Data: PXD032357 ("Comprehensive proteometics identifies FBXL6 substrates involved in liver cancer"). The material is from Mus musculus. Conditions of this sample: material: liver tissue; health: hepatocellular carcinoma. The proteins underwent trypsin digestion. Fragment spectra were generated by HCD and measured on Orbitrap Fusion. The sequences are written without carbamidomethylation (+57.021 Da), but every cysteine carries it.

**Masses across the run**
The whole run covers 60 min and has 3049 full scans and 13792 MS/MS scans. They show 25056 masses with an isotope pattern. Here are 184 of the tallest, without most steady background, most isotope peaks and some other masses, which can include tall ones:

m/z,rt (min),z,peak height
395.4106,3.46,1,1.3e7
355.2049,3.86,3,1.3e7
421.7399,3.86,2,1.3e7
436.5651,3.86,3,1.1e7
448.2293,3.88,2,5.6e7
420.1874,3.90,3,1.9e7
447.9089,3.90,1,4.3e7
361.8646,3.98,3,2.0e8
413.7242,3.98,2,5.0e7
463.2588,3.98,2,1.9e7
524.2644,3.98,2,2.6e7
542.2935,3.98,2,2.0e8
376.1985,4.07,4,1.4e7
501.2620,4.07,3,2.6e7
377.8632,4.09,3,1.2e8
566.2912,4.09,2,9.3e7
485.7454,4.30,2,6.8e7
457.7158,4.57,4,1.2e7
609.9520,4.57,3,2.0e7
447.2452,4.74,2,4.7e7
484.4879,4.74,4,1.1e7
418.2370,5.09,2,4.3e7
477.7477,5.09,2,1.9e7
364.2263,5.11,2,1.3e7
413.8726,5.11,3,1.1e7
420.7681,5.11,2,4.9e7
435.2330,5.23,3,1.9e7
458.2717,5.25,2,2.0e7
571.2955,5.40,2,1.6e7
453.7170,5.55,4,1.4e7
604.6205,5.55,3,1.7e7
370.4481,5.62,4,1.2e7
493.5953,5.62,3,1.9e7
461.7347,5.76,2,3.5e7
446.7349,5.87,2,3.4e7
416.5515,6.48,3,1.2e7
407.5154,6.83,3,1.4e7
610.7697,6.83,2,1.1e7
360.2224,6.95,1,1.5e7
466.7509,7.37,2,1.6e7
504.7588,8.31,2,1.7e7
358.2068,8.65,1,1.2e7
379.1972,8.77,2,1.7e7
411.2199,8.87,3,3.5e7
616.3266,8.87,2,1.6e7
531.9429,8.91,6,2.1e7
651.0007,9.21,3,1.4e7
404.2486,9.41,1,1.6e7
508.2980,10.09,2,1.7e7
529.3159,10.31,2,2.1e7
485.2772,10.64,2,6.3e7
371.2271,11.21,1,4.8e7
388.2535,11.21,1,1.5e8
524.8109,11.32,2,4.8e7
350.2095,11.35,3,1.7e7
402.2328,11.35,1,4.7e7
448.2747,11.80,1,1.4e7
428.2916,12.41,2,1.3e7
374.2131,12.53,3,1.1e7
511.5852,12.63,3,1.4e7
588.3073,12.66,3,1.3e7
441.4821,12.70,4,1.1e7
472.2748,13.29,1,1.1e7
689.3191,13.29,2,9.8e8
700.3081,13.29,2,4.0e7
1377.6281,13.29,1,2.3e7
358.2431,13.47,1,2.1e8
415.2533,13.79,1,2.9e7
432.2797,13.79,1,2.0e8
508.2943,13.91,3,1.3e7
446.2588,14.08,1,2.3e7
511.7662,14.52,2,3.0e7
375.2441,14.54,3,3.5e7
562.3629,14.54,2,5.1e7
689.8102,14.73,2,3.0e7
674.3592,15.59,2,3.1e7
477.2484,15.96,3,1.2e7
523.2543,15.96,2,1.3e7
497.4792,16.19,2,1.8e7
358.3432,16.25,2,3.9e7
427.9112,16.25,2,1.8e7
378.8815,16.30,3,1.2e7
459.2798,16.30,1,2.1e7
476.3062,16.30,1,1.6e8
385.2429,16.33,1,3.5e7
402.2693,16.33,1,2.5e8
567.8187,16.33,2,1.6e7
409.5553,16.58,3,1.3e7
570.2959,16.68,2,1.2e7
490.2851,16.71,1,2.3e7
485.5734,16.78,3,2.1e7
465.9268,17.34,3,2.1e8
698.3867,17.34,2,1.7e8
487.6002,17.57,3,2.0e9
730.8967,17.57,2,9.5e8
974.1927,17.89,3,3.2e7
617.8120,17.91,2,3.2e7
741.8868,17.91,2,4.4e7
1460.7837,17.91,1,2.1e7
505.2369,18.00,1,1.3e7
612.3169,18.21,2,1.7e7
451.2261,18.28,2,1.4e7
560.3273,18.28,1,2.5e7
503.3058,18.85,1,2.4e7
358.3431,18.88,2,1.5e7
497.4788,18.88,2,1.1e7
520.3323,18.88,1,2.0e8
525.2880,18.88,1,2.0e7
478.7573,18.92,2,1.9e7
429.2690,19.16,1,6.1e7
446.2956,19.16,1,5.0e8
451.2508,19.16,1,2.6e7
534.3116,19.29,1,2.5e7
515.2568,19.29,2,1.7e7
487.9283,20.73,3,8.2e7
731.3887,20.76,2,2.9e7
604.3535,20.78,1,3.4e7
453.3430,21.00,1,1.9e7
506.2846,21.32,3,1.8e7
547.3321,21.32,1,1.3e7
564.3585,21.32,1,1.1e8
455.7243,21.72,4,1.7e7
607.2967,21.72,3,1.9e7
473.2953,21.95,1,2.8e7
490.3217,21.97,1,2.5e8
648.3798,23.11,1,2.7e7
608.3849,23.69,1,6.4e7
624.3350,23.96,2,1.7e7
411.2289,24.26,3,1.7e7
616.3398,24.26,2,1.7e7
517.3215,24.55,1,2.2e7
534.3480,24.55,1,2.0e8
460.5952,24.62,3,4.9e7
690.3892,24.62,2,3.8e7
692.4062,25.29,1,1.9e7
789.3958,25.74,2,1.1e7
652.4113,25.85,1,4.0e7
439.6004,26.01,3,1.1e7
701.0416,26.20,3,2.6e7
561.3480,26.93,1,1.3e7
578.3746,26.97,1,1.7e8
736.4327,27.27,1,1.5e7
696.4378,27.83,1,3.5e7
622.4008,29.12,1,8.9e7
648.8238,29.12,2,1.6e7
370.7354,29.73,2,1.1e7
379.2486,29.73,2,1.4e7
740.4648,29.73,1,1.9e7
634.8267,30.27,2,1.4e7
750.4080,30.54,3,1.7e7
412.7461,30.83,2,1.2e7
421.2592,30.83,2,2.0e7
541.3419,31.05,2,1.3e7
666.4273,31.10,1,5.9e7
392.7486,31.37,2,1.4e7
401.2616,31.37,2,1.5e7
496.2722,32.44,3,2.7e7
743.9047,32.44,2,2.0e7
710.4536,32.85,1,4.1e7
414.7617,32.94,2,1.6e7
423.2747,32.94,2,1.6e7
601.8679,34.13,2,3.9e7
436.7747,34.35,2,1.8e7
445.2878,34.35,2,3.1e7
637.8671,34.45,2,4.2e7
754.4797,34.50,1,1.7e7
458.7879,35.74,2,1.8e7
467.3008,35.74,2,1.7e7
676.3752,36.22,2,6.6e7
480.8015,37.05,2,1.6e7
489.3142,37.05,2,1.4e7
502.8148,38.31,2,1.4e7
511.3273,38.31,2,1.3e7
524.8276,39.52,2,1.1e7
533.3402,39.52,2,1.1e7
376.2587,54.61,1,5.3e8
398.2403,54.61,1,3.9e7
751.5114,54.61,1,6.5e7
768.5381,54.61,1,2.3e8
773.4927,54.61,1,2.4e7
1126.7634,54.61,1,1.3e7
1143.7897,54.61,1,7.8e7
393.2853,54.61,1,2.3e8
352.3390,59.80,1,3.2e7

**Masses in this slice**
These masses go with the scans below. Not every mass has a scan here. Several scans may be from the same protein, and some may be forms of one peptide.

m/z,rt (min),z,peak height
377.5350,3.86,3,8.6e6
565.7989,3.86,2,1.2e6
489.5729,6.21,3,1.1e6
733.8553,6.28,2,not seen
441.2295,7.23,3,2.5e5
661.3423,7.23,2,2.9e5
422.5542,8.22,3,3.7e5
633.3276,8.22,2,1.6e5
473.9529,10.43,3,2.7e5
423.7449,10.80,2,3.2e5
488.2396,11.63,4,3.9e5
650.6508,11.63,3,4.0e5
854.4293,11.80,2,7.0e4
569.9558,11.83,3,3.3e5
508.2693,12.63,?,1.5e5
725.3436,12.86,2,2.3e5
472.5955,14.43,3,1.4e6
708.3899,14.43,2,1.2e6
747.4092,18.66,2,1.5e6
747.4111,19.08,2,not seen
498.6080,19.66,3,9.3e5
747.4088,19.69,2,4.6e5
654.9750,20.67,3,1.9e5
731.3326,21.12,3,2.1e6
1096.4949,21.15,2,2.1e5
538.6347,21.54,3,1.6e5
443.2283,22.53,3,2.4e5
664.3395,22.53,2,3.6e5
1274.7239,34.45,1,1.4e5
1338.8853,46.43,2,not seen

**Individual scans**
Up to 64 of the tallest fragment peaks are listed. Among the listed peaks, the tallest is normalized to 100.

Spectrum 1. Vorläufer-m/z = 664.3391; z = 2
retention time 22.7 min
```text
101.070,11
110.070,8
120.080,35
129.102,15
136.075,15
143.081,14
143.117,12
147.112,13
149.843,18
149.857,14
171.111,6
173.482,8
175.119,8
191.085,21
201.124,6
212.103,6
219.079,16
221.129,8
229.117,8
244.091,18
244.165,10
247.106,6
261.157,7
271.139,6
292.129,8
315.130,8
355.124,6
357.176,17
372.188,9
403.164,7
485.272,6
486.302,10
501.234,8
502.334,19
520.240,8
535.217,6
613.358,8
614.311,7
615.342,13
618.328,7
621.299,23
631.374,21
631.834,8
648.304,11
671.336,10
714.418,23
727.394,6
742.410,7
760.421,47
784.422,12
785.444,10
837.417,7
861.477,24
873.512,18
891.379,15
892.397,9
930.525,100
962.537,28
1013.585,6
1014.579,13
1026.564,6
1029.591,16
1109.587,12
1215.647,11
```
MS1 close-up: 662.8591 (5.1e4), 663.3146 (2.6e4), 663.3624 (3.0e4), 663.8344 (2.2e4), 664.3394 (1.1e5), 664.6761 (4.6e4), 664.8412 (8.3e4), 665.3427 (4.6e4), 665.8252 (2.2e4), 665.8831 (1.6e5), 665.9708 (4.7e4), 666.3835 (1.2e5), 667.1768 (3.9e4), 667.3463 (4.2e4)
Match: SMFTFVEK(gg)PK, probability 0.99
Protein: Synaptopodin (Synpo, Q8CC35)
Assigned peaks:
120.08 immonium F
962.54 y7
861.48 y6
714.42 y5
191.09 a2
219.08 b2
129.10 y1-H2O
615.34 y4
147.11 y1
1109.59 y8
486.30 y3
244.17 y2

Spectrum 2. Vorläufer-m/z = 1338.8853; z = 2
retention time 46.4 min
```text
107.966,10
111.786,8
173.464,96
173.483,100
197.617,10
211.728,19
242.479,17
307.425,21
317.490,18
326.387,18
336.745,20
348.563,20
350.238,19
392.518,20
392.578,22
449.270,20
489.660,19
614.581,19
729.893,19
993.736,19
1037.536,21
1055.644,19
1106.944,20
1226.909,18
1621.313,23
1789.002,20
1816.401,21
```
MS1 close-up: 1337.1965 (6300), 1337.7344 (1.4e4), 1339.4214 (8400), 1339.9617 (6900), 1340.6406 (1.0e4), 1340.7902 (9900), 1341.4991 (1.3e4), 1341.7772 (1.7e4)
Match: unknown

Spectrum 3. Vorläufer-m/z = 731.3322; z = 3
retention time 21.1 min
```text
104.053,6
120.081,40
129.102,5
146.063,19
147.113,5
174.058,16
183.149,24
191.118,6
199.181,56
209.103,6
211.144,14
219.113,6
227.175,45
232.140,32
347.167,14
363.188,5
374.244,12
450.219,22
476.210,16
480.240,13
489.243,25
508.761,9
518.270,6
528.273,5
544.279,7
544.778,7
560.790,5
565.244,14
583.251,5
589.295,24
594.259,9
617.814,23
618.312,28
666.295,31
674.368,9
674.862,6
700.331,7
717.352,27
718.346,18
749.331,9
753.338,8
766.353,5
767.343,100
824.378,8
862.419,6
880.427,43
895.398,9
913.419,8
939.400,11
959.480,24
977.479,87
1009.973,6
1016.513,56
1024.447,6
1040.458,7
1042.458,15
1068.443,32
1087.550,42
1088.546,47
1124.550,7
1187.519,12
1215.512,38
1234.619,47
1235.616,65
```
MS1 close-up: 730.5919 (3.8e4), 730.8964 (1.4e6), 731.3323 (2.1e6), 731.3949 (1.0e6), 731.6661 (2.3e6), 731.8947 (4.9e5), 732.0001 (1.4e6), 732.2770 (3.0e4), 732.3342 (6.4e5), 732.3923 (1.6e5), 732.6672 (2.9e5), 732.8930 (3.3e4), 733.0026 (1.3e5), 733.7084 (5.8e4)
Match: (ac)-MEK(gg)AHADEFPLTTDSSEK, probability 0.99
Protein: Metalloreductase STEAP4 (Steap4, Q923B6)
Assigned peaks:
767.34 y7
977.48 y9
880.43 y8
120.08 immonium F
1215.51 b9
1068.44 b8
666.30 y6
489.24 y9++
183.15 internal PL-CO
450.22 y4
146.06 a1
174.06 b1
211.14 internal PL
565.24 y5
480.24 y9-H2O++
1187.52 a9
939.40 b7
749.33 y7-H2O
753.34 b5
824.38 b6
1124.55 y10
862.42 y8-H2O
104.05 immonium M
209.10 internal AH
1009.97 y17++
129.10 y1-H2O
363.19 y3
147.11 y1

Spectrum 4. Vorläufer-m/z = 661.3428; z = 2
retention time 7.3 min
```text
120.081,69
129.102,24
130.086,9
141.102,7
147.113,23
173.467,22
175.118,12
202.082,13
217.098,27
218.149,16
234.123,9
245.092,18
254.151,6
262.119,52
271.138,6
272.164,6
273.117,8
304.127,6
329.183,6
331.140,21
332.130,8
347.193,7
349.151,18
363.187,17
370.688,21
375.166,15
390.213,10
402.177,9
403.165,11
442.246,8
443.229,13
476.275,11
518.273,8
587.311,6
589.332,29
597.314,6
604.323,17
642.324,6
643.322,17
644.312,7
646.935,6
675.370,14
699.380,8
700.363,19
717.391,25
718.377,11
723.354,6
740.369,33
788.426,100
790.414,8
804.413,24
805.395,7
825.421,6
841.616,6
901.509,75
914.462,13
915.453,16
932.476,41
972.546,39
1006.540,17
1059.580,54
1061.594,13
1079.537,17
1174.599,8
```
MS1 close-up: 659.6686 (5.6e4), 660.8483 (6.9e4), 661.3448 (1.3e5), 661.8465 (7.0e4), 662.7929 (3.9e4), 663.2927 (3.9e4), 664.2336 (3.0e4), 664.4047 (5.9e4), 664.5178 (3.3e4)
Match: K(gg)FQEAQLSEK, probability 0.99
Protein: Nuclear pore complex protein Nup155 (Nup155, Q99P88)
Assigned peaks:
120.08 immonium F
932.48 y8
129.10 y1-H2O
804.41 y7
147.11 y1
363.19 y3
1079.54 y9
604.32 y5
915.45 y8-NH3
675.37 y6
914.46 y8-H2O
476.28 y4
390.21 b2
130.09 y1-NH3
518.27 b3
587.31 y5-NH3
329.18 y6-H2O++

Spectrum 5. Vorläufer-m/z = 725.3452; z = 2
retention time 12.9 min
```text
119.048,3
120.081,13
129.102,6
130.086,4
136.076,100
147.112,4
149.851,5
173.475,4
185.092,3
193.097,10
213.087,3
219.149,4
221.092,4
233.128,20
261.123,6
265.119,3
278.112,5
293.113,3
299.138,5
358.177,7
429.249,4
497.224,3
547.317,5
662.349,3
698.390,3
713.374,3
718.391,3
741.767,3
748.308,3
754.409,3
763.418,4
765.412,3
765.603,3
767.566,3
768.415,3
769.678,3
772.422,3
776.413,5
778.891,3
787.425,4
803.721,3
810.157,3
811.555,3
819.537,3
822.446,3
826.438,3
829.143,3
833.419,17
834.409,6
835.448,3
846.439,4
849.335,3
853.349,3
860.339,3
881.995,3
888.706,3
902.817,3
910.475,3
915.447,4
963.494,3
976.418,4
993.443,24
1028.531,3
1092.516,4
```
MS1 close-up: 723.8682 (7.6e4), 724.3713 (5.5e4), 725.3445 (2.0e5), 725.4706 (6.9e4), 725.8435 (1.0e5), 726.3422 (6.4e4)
Match: (pyro)-QVFVCGNDSK(gg)AK, probability 0.99
Protein: Metalloreductase STEAP4 (Steap4, Q923B6)
Assigned peaks:
993.44 y8
833.42 y7
120.08 immonium F
193.10 b2-H2O
358.18 b3
129.10 y1-H2O
547.32 y4
976.42 y8-NH3
130.09 y1-NH3
1092.52 y9
147.11 y1
662.35 y5
497.22 y8++

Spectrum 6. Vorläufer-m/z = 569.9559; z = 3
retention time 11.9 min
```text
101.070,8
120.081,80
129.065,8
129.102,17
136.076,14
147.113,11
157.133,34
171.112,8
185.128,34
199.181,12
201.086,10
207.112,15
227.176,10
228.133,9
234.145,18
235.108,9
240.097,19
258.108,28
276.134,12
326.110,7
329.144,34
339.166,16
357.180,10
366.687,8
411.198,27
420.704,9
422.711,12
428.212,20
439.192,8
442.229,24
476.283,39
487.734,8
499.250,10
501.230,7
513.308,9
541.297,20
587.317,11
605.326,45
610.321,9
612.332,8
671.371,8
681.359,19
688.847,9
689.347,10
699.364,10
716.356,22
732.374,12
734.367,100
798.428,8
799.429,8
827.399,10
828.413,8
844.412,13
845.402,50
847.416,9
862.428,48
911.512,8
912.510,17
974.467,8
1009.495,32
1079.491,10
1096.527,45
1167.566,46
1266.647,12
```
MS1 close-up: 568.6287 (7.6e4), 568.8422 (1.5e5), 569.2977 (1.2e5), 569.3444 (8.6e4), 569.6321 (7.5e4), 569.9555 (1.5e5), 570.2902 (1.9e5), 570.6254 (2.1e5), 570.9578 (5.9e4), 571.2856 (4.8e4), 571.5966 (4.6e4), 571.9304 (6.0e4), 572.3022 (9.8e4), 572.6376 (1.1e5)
Match: IAEQVASFQEEK(gg)SK, probability 0.99
Protein: Catenin alpha-1 (Ctnna1, P26231)
Assigned peaks:
734.37 y5
120.08 immonium F
845.40 y6-NH3
862.43 y6
1167.57 y9
1096.53 y8
605.33 y4
476.28 y3
185.13 b2
329.14 internal AEQ
157.13 a2
1009.50 y7
258.11 internal EQ
442.23 b4
716.36 y5-H2O
541.30 b5
428.21 internal AEQV
240.10 internal EQ-H2O
681.36 b7-H2O
234.15 y2
129.10 y1-H2O
339.17 internal EQV-H2O
207.11 internal SF-CO
844.41 y6-H2O
422.71 y6-H2O++
276.13 internal FQ
587.32 y4-H2O
147.11 y1
201.09 internal AE
699.36 b7
689.35 y11-H2O++ M+1
1079.49 y8-NH3
357.18 internal EQV
688.85 y11-H2O++
228.13 internal QV
235.11 internal SF
101.07 immonium Q
671.37 a7
171.11 internal VA
612.33 b6
501.23 internal EEK(gg)

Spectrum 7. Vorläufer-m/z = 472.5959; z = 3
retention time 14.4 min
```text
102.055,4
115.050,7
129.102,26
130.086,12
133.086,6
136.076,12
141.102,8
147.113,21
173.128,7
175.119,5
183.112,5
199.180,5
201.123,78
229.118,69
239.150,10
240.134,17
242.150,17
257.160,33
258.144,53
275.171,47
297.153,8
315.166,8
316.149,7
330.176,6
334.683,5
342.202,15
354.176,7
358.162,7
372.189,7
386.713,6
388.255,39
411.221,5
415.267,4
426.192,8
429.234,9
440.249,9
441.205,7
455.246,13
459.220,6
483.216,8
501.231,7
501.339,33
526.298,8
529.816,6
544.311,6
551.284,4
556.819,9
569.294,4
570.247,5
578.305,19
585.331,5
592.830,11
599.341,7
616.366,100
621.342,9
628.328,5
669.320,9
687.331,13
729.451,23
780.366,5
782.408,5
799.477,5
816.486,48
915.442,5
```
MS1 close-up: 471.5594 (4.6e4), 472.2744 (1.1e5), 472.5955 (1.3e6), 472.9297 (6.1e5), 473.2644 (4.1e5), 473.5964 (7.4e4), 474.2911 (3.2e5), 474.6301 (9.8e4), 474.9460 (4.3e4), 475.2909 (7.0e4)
Match: VEEK(gg)SIDLIQK, probability 0.99
Protein: Choline-phosphate cytidylyltransferase A (Pcyt1a, P49586)
Assigned peaks:
616.37 y5
201.12 a2
229.12 b2
258.14 y2-NH3
816.49 y7
275.17 y2
388.26 y3
501.34 y4
257.16 y2-H2O
129.10 y1-H2O
729.45 y6
147.11 y1
242.15 internal IQ
342.20 internal IDL
687.33 b5
130.09 y1-NH3
429.23 internal SIDL
669.32 b5-H2O
599.34 y5-NH3
316.15 internal SID
354.18 internal EK(gg)-H2O
358.16 b3
501.23 internal EEK(gg)
372.19 internal EK(gg)
459.22 internal EK(gg)S
330.18 internal K(gg)S
529.82 y8++
915.44 b7
585.33 y9-H2O++
782.41 b6-H2O
102.06 immonium E

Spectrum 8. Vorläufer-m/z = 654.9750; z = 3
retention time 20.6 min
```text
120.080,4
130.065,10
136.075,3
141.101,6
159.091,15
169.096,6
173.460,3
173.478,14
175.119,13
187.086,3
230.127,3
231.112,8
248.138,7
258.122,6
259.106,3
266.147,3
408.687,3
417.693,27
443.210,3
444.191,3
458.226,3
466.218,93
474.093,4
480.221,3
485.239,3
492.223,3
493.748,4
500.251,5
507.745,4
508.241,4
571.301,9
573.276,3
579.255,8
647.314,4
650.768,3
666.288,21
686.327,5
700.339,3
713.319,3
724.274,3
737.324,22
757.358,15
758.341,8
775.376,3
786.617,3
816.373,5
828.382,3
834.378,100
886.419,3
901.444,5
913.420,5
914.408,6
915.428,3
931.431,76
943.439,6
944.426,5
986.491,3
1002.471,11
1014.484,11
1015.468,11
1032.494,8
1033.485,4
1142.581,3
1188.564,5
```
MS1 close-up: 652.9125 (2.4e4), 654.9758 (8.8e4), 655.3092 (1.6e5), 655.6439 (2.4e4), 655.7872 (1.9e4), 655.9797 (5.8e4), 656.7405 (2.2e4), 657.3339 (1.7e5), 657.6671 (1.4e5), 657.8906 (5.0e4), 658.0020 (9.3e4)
Match: QFGEK(gg)AWAPPASSMADR, probability 0.99
Protein: Synaptopodin (Synpo, Q8CC35)
Assigned peaks:
834.38 y8
466.22 y9++
931.43 y9
417.69 y8++
737.32 y7
666.29 y6
159.09 immonium W
757.36 b6-H2O
175.12 y1
1002.47 y10
1014.48 b8-H2O
1015.47 b8-NH3
571.30 internal K(gg)AWA
758.34 b6-NH3
1032.49 b8
579.26 y5
248.14 a2
258.12 b2-H2O
169.10 internal AP
914.41 y9-NH3
943.44 b7-H2O
141.10 internal AP-CO
913.42 y9-H2O
944.43 b7-NH3
816.37 y8-H2O
686.33 b5-H2O
120.08 immonium F
507.75 b8-H2O++
508.24 b8-NH3++
408.69 y8-H2O++
492.22 y4
828.38 b15-H2O++
444.19 b4-H2O
775.38 b6
259.11 b2-NH3

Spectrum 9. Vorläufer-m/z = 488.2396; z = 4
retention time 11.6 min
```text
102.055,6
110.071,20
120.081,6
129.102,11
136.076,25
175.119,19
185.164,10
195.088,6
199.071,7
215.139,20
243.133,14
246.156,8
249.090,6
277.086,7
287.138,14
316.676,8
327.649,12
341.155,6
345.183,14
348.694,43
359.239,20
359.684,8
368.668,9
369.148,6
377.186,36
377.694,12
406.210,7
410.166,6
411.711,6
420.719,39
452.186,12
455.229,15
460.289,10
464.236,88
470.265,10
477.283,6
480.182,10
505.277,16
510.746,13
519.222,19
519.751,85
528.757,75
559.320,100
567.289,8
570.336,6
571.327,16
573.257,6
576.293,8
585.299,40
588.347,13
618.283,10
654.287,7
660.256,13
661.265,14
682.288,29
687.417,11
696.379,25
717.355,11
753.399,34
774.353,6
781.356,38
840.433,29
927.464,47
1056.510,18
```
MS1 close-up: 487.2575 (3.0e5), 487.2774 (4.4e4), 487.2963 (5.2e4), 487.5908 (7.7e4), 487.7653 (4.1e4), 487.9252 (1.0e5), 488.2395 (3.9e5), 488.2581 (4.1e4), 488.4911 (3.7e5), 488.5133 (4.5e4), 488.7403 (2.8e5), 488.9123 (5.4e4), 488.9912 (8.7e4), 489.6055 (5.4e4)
Match: M(ox)EK(gg)YVIESSGHAELAR, probability 0.99
Protein: Synaptopodin (Synpo, Q8CC35)
Assigned peaks:
559.32 y5
464.24 y9++
519.75 y10-H2O++
528.76 y10++
927.46 y9
348.69 y6++
585.30 y11++
420.72 y8++
781.36 b5
753.40 y7
840.43 y8
682.29 b4
136.08 immonium Y
696.38 y6
110.07 immonium H
359.24 y3
215.14 internal IE-CO
519.22 b3
175.12 y1
1056.51 y10
505.28 internal K(gg)YV
455.23 y9-H2O++
243.13 internal IE
717.36 b5-CH4SO
246.16 y2
576.29 y11-H2O++
654.29 a4
277.09 b2
406.21 internal K(gg)Y
411.71 y8-H2O++
249.09 a2
102.06 immonium E
195.09 internal GH

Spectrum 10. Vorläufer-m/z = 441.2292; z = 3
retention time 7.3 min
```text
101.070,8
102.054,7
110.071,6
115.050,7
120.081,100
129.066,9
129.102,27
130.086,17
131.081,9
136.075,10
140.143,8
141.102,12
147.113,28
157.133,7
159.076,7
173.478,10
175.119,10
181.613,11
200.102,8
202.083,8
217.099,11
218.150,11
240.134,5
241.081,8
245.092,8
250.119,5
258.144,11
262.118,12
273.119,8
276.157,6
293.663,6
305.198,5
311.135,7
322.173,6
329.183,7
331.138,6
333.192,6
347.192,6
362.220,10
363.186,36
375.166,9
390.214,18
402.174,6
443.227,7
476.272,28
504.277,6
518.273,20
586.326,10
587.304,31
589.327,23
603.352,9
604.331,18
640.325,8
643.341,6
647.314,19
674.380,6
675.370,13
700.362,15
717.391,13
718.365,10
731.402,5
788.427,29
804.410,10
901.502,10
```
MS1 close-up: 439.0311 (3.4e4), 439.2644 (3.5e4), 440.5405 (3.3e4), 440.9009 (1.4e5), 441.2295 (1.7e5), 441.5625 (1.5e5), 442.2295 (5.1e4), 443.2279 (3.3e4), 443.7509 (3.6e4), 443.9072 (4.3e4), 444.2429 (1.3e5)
Same neutral mass as scan 4, in a different charge state and at about the same time. Shared peaks include scan 4's b2, b3, y1, y3, y4, y5, y6 and y7.
Match: K(gg)FQEAQLSEK, probability 0.99
Protein: Nuclear pore complex protein Nup155 (Nup155, Q99P88)
Assigned peaks:
120.08 immonium F
363.19 y3
587.30 y5-NH3
476.27 y4
147.11 y1
129.10 y1-H2O
518.27 b3
647.31 b4
604.33 y5
390.21 b2
130.09 y1-NH3
675.37 y6
258.14 y2-H2O
718.37 b5
586.33 y5-H2O
804.41 y7
362.22 a2
101.07 immonium Q
200.10 internal AQ
329.18 y6-H2O++
102.05 immonium E
276.16 y2
293.66 y5-H2O++

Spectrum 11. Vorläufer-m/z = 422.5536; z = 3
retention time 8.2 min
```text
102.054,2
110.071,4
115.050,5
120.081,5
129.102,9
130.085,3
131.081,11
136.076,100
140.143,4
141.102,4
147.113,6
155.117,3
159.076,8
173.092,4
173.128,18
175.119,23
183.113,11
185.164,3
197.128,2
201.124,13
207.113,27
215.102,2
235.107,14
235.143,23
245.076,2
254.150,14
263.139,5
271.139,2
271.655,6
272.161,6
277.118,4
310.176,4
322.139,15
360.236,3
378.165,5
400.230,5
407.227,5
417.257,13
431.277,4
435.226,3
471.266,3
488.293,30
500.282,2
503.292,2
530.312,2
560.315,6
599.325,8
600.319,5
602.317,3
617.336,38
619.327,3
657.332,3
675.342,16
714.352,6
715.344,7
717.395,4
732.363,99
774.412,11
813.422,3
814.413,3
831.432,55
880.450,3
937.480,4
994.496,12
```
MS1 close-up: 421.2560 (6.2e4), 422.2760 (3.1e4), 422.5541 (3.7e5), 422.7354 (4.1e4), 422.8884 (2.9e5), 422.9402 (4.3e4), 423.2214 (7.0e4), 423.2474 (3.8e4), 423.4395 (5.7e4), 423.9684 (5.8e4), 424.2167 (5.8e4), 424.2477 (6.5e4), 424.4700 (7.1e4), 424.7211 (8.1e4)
Match: LSAYVDEAK(gg)R, probability 0.99
Protein: APOBEC1 complementation factor (A1cf, Q5YD48)
Assigned peaks:
136.08 immonium Y
732.36 y5
831.43 y6
617.34 y4
488.29 y3
207.11 internal AY-CO
235.14 internal YV-CO
175.12 y1
173.13 a2
322.14 internal SAY
254.15 b3-H2O
235.11 internal AY
201.12 b2
417.26 y2
994.50 y7
131.08 internal SA-CO
183.11 b2-H2O
599.33 y4-H2O
159.08 internal SA
714.35 y5-H2O
272.16 b3
407.23 a4
263.14 internal YV
378.17 internal YVD
400.23 y2-NH3
813.42 y6-H2O
471.27 y3-NH3
435.23 b4
814.41 y6-NH3
245.08 internal DE
215.10 internal VD
102.05 immonium E

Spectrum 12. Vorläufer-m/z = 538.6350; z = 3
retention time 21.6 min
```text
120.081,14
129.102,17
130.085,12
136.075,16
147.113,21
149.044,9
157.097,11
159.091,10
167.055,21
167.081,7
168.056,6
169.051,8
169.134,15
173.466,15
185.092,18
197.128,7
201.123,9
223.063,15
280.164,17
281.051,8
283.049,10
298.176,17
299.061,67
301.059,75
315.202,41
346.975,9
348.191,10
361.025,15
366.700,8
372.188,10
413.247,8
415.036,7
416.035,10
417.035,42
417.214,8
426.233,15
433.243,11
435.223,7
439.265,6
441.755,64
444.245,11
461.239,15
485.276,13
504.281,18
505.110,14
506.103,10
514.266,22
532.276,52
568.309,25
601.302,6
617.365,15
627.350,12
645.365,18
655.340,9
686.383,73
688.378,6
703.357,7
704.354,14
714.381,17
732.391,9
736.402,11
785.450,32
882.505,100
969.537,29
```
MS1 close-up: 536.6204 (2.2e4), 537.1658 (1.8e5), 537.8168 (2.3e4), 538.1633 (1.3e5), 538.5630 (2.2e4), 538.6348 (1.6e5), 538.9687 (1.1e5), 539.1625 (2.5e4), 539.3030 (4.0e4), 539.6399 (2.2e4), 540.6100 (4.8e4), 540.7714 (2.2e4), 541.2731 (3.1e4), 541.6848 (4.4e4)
Match: PSLYALSPVK(gg)EPAK, probability 0.99
Protein: Synaptopodin (Synpo, Q8CC35)
Assigned peaks:
882.51 y7
686.38 y5
441.76 y7++
532.28 b5
315.20 y3
785.45 y6
969.54 y8
568.31 internal PVK(gg)E
514.27 b5-H2O
147.11 y1
504.28 a5
645.37 b6
185.09 b2
714.38 b7-H2O
280.16 b3-H2O
298.18 b3
129.10 y1-H2O
136.08 immonium Y
426.23 y4-H2O
169.13 internal PV-CO
617.37 a6
461.24 b4
485.28 y8++
627.35 b6-H2O
130.09 y1-NH3
157.10 a2
433.24 y7-NH3++
736.40 internal PVK(gg)EPA
444.25 y4
348.19 internal LYA
372.19 internal K(gg)E
201.12 y2-NH3
732.39 b7
197.13 internal PV
435.22 internal SLYA
167.08 b2-H2O
439.27 internal PVK(gg)

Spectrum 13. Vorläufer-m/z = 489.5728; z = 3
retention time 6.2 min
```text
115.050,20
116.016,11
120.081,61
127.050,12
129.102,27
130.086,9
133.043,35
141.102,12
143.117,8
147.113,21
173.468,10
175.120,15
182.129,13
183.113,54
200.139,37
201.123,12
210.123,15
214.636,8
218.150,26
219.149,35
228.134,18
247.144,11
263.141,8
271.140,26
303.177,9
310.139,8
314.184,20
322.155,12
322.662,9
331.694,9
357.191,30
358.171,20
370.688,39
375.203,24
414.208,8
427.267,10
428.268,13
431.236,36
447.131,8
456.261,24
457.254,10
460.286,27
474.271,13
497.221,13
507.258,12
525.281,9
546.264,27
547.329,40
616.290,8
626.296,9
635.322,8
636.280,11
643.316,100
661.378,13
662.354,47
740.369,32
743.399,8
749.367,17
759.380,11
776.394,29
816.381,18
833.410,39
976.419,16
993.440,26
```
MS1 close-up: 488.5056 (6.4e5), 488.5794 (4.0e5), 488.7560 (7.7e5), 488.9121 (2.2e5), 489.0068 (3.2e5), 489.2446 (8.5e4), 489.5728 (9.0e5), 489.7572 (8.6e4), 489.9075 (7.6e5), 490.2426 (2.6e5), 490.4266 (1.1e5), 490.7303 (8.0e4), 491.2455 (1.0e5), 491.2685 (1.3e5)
Compared with scan 5, the neutral mass is about 17.02 Da heavier. The peaks in common include scan 5's y1, y4, y5, y7, y8 and y8++. Moved by the same mass: that scan's b3 to 375.20.
Match: QVFVCGNDSK(gg)AK, probability 0.99
Protein: Metalloreductase STEAP4 (Steap4, Q923B6)
Assigned peaks:
120.08 immonium F
662.35 y5
547.33 y4
833.41 y7
200.14 a2
219.15 internal VF-CO
133.04 immonium C(cam)
357.19 b3-H2O
776.39 y6
460.29 y3
129.10 y1-H2O
218.15 y2
993.44 y8
456.26 b4-H2O
375.20 b3
147.11 y1
358.17 b3-NH3
314.18 internal K(gg)A
816.38 y7-NH3
228.13 b2
976.42 y8-NH3
210.12 b2-H2O
497.22 y8++
474.27 b4
201.12 y2-NH3
247.14 internal VF
130.09 y1-NH3
447.13 internal CGND
616.29 b5-H2O

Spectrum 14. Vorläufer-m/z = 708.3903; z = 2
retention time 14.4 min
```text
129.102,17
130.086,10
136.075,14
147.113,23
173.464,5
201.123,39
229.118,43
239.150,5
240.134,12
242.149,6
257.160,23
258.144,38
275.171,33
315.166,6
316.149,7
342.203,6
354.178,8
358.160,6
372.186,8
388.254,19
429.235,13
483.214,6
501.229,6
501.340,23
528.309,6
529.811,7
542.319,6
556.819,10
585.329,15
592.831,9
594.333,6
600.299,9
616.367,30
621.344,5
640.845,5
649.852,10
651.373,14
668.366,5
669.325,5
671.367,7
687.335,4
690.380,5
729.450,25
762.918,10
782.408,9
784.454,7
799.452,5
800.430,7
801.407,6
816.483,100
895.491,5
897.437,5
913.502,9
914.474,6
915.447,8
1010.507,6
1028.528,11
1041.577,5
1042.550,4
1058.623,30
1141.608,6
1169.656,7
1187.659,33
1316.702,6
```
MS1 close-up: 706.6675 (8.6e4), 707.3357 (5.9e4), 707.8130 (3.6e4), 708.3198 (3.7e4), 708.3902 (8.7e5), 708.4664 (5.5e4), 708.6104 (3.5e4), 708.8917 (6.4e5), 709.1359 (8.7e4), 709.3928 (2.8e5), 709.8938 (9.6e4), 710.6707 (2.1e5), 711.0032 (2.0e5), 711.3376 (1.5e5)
The same neutral mass as scan 7, at another charge and at about the same time. Recurring here: scan 7's y1, y2, y3, y4, y5, y6, y7 and y8++.
Match: VEEK(gg)SIDLIQK, probability 0.99
Protein: Choline-phosphate cytidylyltransferase A (Pcyt1a, P49586)
Assigned peaks:
816.48 y7
229.12 b2
201.12 a2
258.14 y2-NH3
1187.66 y9
275.17 y2
616.37 y5
1058.62 y8
729.45 y6
257.16 y2-H2O
501.34 y4
147.11 y1
388.25 y3
129.10 y1-H2O
585.33 y9-H2O++
429.24 internal SIDL
1028.53 b8
649.85 y10-H2O++
130.09 y1-NH3
600.30 b4
782.41 b6-H2O
372.19 internal EK(gg)
354.18 internal EK(gg)-H2O
915.45 b7
529.81 y8++
316.15 internal SID
1169.66 y9-H2O
358.16 b3
242.15 internal IQ
342.20 internal IDL
1141.61 b9
594.33 y9++
1010.51 b8-H2O
1316.70 y10
501.23 internal EEK(gg)
669.33 b5-H2O
897.44 b7-H2O
799.45 y7-NH3
1041.58 y8-NH3
687.34 b5

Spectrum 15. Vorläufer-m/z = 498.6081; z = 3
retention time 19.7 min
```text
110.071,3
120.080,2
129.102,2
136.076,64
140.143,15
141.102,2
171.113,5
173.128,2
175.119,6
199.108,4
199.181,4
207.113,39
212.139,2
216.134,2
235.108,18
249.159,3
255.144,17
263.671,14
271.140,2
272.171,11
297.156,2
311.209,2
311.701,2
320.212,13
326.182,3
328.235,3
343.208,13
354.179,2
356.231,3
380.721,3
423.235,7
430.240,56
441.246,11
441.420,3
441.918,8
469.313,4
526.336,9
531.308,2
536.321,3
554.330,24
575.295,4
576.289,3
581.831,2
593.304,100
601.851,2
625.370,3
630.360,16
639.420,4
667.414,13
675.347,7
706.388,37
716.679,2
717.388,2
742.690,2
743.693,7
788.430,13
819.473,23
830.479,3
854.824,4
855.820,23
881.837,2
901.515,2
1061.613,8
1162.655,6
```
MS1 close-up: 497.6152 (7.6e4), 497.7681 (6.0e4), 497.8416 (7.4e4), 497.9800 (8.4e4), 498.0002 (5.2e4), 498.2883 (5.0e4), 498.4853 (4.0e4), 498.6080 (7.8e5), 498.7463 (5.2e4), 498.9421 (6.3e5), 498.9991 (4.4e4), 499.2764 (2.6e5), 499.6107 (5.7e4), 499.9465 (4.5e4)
Match: YAPTK(gg)ILYSAPR, probability 0.99
Protein: Claudin-3 (Cldn3, Q9Z0G9)
Assigned peaks:
593.30 y5
136.08 immonium Y
430.24 y4
207.11 a2
706.39 y6
554.33 internal PTK(gg)I
819.47 y7
235.11 b2
255.14 y2-NH3
630.36 y10++
343.21 y3
667.41 internal PTK(gg)IL
788.43 b6
272.17 y2
441.25 internal PTK(gg)
1061.61 y8
675.35 b5
423.24 internal PTK(gg)-H2O
1162.66 y9
175.12 y1
171.11 internal PT-CO
199.11 internal PT
575.30 y5-H2O
469.31 internal K(gg)IL
328.24 internal K(gg)I-CO
326.18 y3-NH3
356.23 internal K(gg)I
830.48 internal PTK(gg)ILY
901.52 b7
297.16 y5++
531.31 y8++
581.83 y9++

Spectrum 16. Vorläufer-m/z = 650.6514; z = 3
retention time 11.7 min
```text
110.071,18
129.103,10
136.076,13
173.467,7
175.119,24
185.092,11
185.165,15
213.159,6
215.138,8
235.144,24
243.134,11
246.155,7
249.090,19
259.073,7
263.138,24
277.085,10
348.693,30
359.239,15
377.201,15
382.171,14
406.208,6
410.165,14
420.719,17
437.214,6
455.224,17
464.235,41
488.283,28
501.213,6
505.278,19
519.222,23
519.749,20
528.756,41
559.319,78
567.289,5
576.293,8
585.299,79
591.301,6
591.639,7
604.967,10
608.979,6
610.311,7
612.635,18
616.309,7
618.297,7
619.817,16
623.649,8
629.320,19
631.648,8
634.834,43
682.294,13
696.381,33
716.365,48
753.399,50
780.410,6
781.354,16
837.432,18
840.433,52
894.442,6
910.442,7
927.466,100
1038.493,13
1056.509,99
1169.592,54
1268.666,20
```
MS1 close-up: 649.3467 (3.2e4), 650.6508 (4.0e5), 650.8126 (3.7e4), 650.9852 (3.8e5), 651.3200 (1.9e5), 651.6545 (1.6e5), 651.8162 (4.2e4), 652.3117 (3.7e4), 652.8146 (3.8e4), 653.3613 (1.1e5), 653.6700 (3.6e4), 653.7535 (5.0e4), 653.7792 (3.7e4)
The same neutral mass as scan 9, at another charge and at about the same time. Recurring here: that scan's y7, y8, y8++, y9, y9++, y10, y10++ and y11++.
Match: M(ox)EK(gg)YVIESSGHAELAR, probability 0.99
Protein: Synaptopodin (Synpo, Q8CC35)
Assigned peaks:
927.47 y9
1056.51 y10
585.30 y11++
559.32 y5
1169.59 y11
840.43 y8
753.40 y7
716.37 y13++
634.83 y12++
464.24 y9++
528.76 y10++
696.38 y6
348.69 y6++
488.28 y4
263.14 internal YV
235.14 internal YV-CO
175.12 y1
519.22 b3
1268.67 y12
519.75 y10-H2O++
629.32 prec-CH4SO+++
505.28 internal K(gg)YV
249.09 a2
110.07 immonium H
837.43 y14++
455.22 b3-CH4SO
420.72 y8++
781.35 b5
359.24 y3
377.20 y7++
185.17 internal VI-CO
382.17 b5-H2O++
136.08 immonium Y
1038.49 y10-H2O
243.13 internal IE
277.09 b2
215.14 internal IE-CO
576.29 y11-H2O++
246.16 y2
259.07 b2-H2O
910.44 y9-NH3
213.16 internal VI
501.21 b3-H2O
894.44 b6
406.21 internal K(gg)Y

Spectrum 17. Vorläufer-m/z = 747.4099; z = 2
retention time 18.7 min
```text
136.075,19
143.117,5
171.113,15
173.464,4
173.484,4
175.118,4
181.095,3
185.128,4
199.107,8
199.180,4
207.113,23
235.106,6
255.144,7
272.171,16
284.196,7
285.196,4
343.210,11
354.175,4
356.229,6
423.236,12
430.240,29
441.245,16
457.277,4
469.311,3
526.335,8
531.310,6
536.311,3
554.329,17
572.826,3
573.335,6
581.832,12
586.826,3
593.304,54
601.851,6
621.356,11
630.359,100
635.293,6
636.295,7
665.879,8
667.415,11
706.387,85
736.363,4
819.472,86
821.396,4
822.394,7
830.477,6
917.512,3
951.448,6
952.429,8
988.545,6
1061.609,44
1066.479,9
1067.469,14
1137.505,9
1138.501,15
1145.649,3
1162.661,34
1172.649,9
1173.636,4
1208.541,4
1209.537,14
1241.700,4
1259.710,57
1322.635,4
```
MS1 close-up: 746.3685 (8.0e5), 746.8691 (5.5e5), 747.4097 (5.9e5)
The same neutral mass as scan 15, at another charge. Shared peaks include that scan's y5, y6, y7, y8, y8++, y9, y9++ and y10++.
Match: YAPTK(gg)ILYSAPR, probability 0.99
Protein: Claudin-3 (Cldn3, Q9Z0G9)
Assigned peaks:
630.36 y10++
819.47 y7
706.39 y6
1259.71 y10
593.30 y5
1061.61 y8
1162.66 y9
430.24 y4
207.11 a2
136.08 immonium Y
554.33 internal PTK(gg)I
272.17 y2
441.25 internal PTK(gg)
171.11 internal PT-CO
581.83 y9++
423.24 internal PTK(gg)-H2O
667.42 internal PTK(gg)IL
343.21 y3
621.36 y10-H2O++
665.88 y11++
199.11 internal PT
255.14 y2-NH3
531.31 y8++
235.11 b2
356.23 internal K(gg)I
830.48 internal PTK(gg)ILY
175.12 y1
1241.70 y10-H2O
457.28 internal TK(gg)I
181.10 internal PT-H2O
469.31 internal K(gg)IL
572.83 y9-H2O++

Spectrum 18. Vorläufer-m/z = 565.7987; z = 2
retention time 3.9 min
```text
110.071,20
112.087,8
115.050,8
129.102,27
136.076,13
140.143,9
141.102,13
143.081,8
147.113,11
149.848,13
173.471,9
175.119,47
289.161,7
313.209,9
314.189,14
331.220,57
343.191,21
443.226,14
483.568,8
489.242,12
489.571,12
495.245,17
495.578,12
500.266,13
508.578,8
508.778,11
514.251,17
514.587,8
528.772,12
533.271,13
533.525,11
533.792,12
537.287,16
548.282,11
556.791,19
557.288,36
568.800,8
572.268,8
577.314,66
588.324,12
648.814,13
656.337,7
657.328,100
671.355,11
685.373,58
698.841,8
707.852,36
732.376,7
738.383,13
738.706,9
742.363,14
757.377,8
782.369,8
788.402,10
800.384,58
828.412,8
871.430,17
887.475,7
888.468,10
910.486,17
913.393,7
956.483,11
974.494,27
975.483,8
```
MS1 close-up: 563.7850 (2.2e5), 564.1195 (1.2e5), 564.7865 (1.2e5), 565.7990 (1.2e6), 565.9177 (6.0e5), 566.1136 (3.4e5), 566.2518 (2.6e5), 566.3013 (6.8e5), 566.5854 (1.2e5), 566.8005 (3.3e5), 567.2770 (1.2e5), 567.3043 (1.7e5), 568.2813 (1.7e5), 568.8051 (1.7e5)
Match: K(gg)AEELDRR, probability 0.99
Protein: Secretory carrier-associated membrane protein 3 (Scamp3, O35609)
Assigned peaks:
800.38 b6
331.22 y2
175.12 y1
557.29 prec-NH3++
556.79 prec-H2O++
871.43 y7-NH3
314.19 y2-NH3
443.23 b3
956.48 b7
671.36 y5-NH3
888.47 y7
313.21 y2-H2O
572.27 b4
112.09 immonium R-NH3
782.37 b6-H2O

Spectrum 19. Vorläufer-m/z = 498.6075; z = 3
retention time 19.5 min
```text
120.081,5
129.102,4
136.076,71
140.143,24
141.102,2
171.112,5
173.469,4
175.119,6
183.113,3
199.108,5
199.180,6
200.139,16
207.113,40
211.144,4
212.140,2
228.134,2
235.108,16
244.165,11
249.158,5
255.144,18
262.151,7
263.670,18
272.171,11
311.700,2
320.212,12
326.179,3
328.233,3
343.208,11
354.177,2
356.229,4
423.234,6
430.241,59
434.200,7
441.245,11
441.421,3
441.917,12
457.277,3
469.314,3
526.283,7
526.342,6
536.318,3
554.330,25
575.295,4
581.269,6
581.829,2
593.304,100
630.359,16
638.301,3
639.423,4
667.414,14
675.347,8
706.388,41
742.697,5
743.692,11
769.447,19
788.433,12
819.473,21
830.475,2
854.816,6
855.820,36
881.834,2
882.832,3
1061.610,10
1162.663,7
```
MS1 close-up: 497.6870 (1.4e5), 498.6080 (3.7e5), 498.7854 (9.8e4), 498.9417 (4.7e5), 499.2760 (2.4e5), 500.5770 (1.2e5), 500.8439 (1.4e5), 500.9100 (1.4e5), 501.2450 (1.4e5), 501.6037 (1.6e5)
The same precursor as scan 15 and at about the same time. The peaks in common include scan 15's y4, y5, y6, y7, y8, y9, y9++ and y10++.
Match: YAPTK(gg)ILYSAPR, probability 0.99
Protein: Claudin-3 (Cldn3, Q9Z0G9)
Assigned peaks:
593.30 y5
136.08 immonium Y
430.24 y4
706.39 y6
207.11 a2
554.33 internal PTK(gg)I
819.47 y7
255.14 y2-NH3
235.11 b2
630.36 y10++
667.41 internal PTK(gg)IL
788.43 b6
441.25 internal PTK(gg)
343.21 y3
272.17 y2
1061.61 y8
675.35 b5
1162.66 y9
175.12 y1
423.23 internal PTK(gg)-H2O
199.11 internal PT
171.11 internal PT-CO
575.30 y5-H2O
356.23 internal K(gg)I
326.18 y3-NH3
328.23 internal K(gg)I-CO
457.28 internal TK(gg)I
469.31 internal K(gg)IL
830.48 internal PTK(gg)ILY
581.83 y9++

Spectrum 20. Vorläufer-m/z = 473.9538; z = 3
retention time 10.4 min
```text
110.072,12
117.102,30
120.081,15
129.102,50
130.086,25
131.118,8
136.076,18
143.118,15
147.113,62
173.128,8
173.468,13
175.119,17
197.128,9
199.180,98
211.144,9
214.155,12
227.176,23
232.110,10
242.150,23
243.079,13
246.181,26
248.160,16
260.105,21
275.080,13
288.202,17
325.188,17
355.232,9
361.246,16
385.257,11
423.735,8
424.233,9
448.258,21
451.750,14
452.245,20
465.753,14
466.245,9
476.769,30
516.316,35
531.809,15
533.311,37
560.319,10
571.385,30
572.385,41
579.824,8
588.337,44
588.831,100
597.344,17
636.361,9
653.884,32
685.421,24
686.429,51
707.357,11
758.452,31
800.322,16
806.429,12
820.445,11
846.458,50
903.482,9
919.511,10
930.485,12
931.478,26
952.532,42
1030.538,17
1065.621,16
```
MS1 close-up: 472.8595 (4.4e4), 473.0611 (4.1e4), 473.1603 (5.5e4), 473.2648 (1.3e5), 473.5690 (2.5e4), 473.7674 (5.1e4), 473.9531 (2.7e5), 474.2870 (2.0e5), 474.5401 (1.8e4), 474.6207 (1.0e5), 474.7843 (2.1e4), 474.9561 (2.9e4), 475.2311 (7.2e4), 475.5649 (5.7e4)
Match: LLQLGHK(gg)GGGVVK, probability 0.99
Protein: PH domain leucine-rich repeat-containing protein phosphatase 1 (Phlpp1, Q8CHE4)
Assigned peaks:
588.83 y11-NH3++
199.18 a2
147.11 y1
129.10 y1-H2O
952.53 y9
533.31 y10++
516.32 y6
653.88 y12++
758.45 y7
476.77 y9++
246.18 y2
130.09 y1-NH3
242.15 internal LQ
227.18 b2
448.26 y8++
597.34 y11++
1065.62 y10
110.07 immonium H
214.16 internal LQ-CO
355.23 b3
173.13 y3++

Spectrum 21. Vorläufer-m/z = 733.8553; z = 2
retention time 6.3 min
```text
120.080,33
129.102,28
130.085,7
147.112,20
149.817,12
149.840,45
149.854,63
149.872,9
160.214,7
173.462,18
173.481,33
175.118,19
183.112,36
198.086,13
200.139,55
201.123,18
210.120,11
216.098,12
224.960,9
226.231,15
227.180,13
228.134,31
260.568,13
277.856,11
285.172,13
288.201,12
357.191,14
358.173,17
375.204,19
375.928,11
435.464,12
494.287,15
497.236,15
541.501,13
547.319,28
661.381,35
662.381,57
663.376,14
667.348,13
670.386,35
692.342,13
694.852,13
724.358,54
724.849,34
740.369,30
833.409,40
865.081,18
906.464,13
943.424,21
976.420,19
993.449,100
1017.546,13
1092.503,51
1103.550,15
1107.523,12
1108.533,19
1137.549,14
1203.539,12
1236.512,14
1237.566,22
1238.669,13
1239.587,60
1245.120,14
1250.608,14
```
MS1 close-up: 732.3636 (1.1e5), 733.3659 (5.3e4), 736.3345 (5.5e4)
The same neutral mass as scan 13, at another charge and at about the same time. Recurring here: that scan's b2, b3, y1, y4, y7 and y8.
Match: QVFVCGNDSK(gg)AK, probability 0.99
Protein: Metalloreductase STEAP4 (Steap4, Q923B6)
Assigned peaks:
993.45 y8
1239.59 y10
200.14 a2
1092.50 y9
833.41 y7
724.85 prec-H2O++
120.08 immonium F
228.13 b2
129.10 y1-H2O
547.32 y4
147.11 y1
375.20 b3
976.42 y8-NH3
201.12 y2-NH3
358.17 b3-NH3
357.19 b3-H2O
210.12 b2-H2O
130.09 y1-NH3

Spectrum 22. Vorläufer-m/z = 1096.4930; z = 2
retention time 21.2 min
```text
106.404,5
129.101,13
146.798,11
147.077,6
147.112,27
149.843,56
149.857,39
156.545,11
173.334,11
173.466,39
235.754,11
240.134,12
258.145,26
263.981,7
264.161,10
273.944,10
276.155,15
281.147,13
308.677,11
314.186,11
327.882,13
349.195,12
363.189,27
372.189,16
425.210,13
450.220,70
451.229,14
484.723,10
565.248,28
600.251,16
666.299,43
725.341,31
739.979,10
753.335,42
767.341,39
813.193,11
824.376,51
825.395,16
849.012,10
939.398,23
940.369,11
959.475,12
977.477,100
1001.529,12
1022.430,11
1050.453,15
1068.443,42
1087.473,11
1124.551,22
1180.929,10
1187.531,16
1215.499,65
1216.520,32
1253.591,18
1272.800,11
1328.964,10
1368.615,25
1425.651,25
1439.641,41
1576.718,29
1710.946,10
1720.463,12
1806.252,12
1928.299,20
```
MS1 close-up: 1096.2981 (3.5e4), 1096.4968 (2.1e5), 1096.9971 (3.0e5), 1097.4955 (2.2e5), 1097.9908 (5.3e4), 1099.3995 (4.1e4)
The same neutral mass as scan 3, in a different charge state and at about the same time. Shared peaks include scan 3's y1, y3, y4, y5, y6, y7, y9 and y10.
Match: (ac)-MEK(gg)AHADEFPLTTDSSEK, probability 0.99
Protein: Metalloreductase STEAP4 (Steap4, Q923B6)
Assigned peaks:
977.48 y9
450.22 y4
1215.50 b9
824.38 b6
666.30 y6
753.34 b5
1068.44 b8
1439.64 y13
767.34 y7
725.34 a5
1576.72 y14
565.25 y5
147.11 y1
363.19 y3
258.15 y2-H2O
1425.65 b11
1368.62 y12
939.40 b7
1124.55 y10
1253.59 y11
372.19 internal EK(gg)
276.16 y2
129.10 y1-H2O
959.48 y9-H2O
1087.47 prec-H2O++

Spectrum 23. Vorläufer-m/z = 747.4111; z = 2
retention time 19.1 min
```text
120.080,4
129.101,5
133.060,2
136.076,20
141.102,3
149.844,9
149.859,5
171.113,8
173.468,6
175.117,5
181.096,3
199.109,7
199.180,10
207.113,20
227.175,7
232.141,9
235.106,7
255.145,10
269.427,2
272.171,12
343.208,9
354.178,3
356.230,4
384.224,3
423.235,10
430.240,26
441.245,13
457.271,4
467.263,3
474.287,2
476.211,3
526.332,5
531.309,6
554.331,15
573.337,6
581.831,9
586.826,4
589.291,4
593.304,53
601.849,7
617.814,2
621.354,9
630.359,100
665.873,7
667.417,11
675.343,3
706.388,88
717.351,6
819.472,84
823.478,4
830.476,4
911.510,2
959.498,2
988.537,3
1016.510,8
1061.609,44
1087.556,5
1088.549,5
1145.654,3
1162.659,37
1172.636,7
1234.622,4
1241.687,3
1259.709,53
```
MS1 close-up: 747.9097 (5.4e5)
The same precursor as scan 17 and at about the same time. The peaks in common include scan 17's y7, y8, y8++, y9, y9++, y10, y10++ and y11++.
Match: YAPTK(gg)ILYSAPR, probability 0.99
Protein: Claudin-3 (Cldn3, Q9Z0G9)
Assigned peaks:
630.36 y10++
706.39 y6
819.47 y7
1259.71 y10
593.30 y5
1061.61 y8
1162.66 y9
430.24 y4
207.11 a2
136.08 immonium Y
554.33 internal PTK(gg)I
441.25 internal PTK(gg)
272.17 y2
667.42 internal PTK(gg)IL
423.24 internal PTK(gg)-H2O
199.18 internal IL-CO
255.15 y2-NH3
343.21 y3
621.35 y10-H2O++
581.83 y9++
171.11 internal PT-CO
199.11 internal PT
665.87 y11++
235.11 b2
227.18 internal IL
531.31 y8++
175.12 y1
356.23 internal K(gg)I
830.48 internal PTK(gg)ILY
1241.69 y10-H2O
675.34 b5
181.10 internal PT-H2O

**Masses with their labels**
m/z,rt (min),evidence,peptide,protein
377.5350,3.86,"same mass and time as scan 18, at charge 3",K(gg)AEELDRR,Scamp3
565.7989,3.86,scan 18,K(gg)AEELDRR,Scamp3
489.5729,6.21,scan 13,QVFVCGNDSK(gg)AK,Steap4
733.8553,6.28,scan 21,QVFVCGNDSK(gg)AK,Steap4
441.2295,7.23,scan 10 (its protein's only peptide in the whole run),K(gg)FQEAQLSEK,Nup155 (rests on one peptide)
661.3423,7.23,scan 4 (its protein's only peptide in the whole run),K(gg)FQEAQLSEK,Nup155 (rests on one peptide)
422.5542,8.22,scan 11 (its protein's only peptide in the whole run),LSAYVDEAK(gg)R,A1cf (rests on one peptide)
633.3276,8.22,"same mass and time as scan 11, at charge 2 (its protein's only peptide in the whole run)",LSAYVDEAK(gg)R,A1cf (rests on one peptide)
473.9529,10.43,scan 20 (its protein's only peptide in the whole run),LLQLGHK(gg)GGGVVK,Phlpp1 (rests on one peptide)
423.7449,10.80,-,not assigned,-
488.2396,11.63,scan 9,M(ox)EK(gg)YVIESSGHAELAR,Synpo
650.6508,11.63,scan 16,M(ox)EK(gg)YVIESSGHAELAR,Synpo
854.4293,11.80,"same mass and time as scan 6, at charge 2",IAEQVASFQEEK(gg)SK,Ctnna1
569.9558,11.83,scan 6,IAEQVASFQEEK(gg)SK,Ctnna1
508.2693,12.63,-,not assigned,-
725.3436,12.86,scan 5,(pyro)-QVFVCGNDSK(gg)AK,Steap4
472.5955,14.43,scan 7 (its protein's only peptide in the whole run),VEEK(gg)SIDLIQK,Pcyt1a (rests on one peptide)
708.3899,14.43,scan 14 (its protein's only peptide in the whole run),VEEK(gg)SIDLIQK,Pcyt1a (rests on one peptide)
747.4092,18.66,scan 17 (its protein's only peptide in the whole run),YAPTK(gg)ILYSAPR,Cldn3 (rests on one peptide)
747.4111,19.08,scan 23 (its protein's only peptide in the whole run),YAPTK(gg)ILYSAPR,Cldn3 (rests on one peptide)
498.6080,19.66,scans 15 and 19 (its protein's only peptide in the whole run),YAPTK(gg)ILYSAPR,Cldn3 (rests on one peptide)
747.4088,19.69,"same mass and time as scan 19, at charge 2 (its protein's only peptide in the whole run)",YAPTK(gg)ILYSAPR,Cldn3 (rests on one peptide)
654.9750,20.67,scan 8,QFGEK(gg)AWAPPASSMADR,Synpo
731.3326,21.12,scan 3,(ac)-MEK(gg)AHADEFPLTTDSSEK,Steap4
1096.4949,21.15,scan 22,(ac)-MEK(gg)AHADEFPLTTDSSEK,Steap4
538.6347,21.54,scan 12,PSLYALSPVK(gg)EPAK,Synpo
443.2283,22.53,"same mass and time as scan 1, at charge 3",SMFTFVEK(gg)PK,Synpo
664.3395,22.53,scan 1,SMFTFVEK(gg)PK,Synpo
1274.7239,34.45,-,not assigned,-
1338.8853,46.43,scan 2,not assigned,-

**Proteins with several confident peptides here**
- Scans 1, 8, 9, 12 and 16: 4 peptides of Synaptopodin (Synpo, Q8CC35). These scans cover residues 495-511, 610-619, 722-737 and 799-812 of its 929 residues.
- Scans 3, 5, 13, 21 and 22: 2 peptides of Metalloreductase STEAP4 (Steap4, Q923B6). These scans cover residues 1-18 and 152-163 of its 470 residues.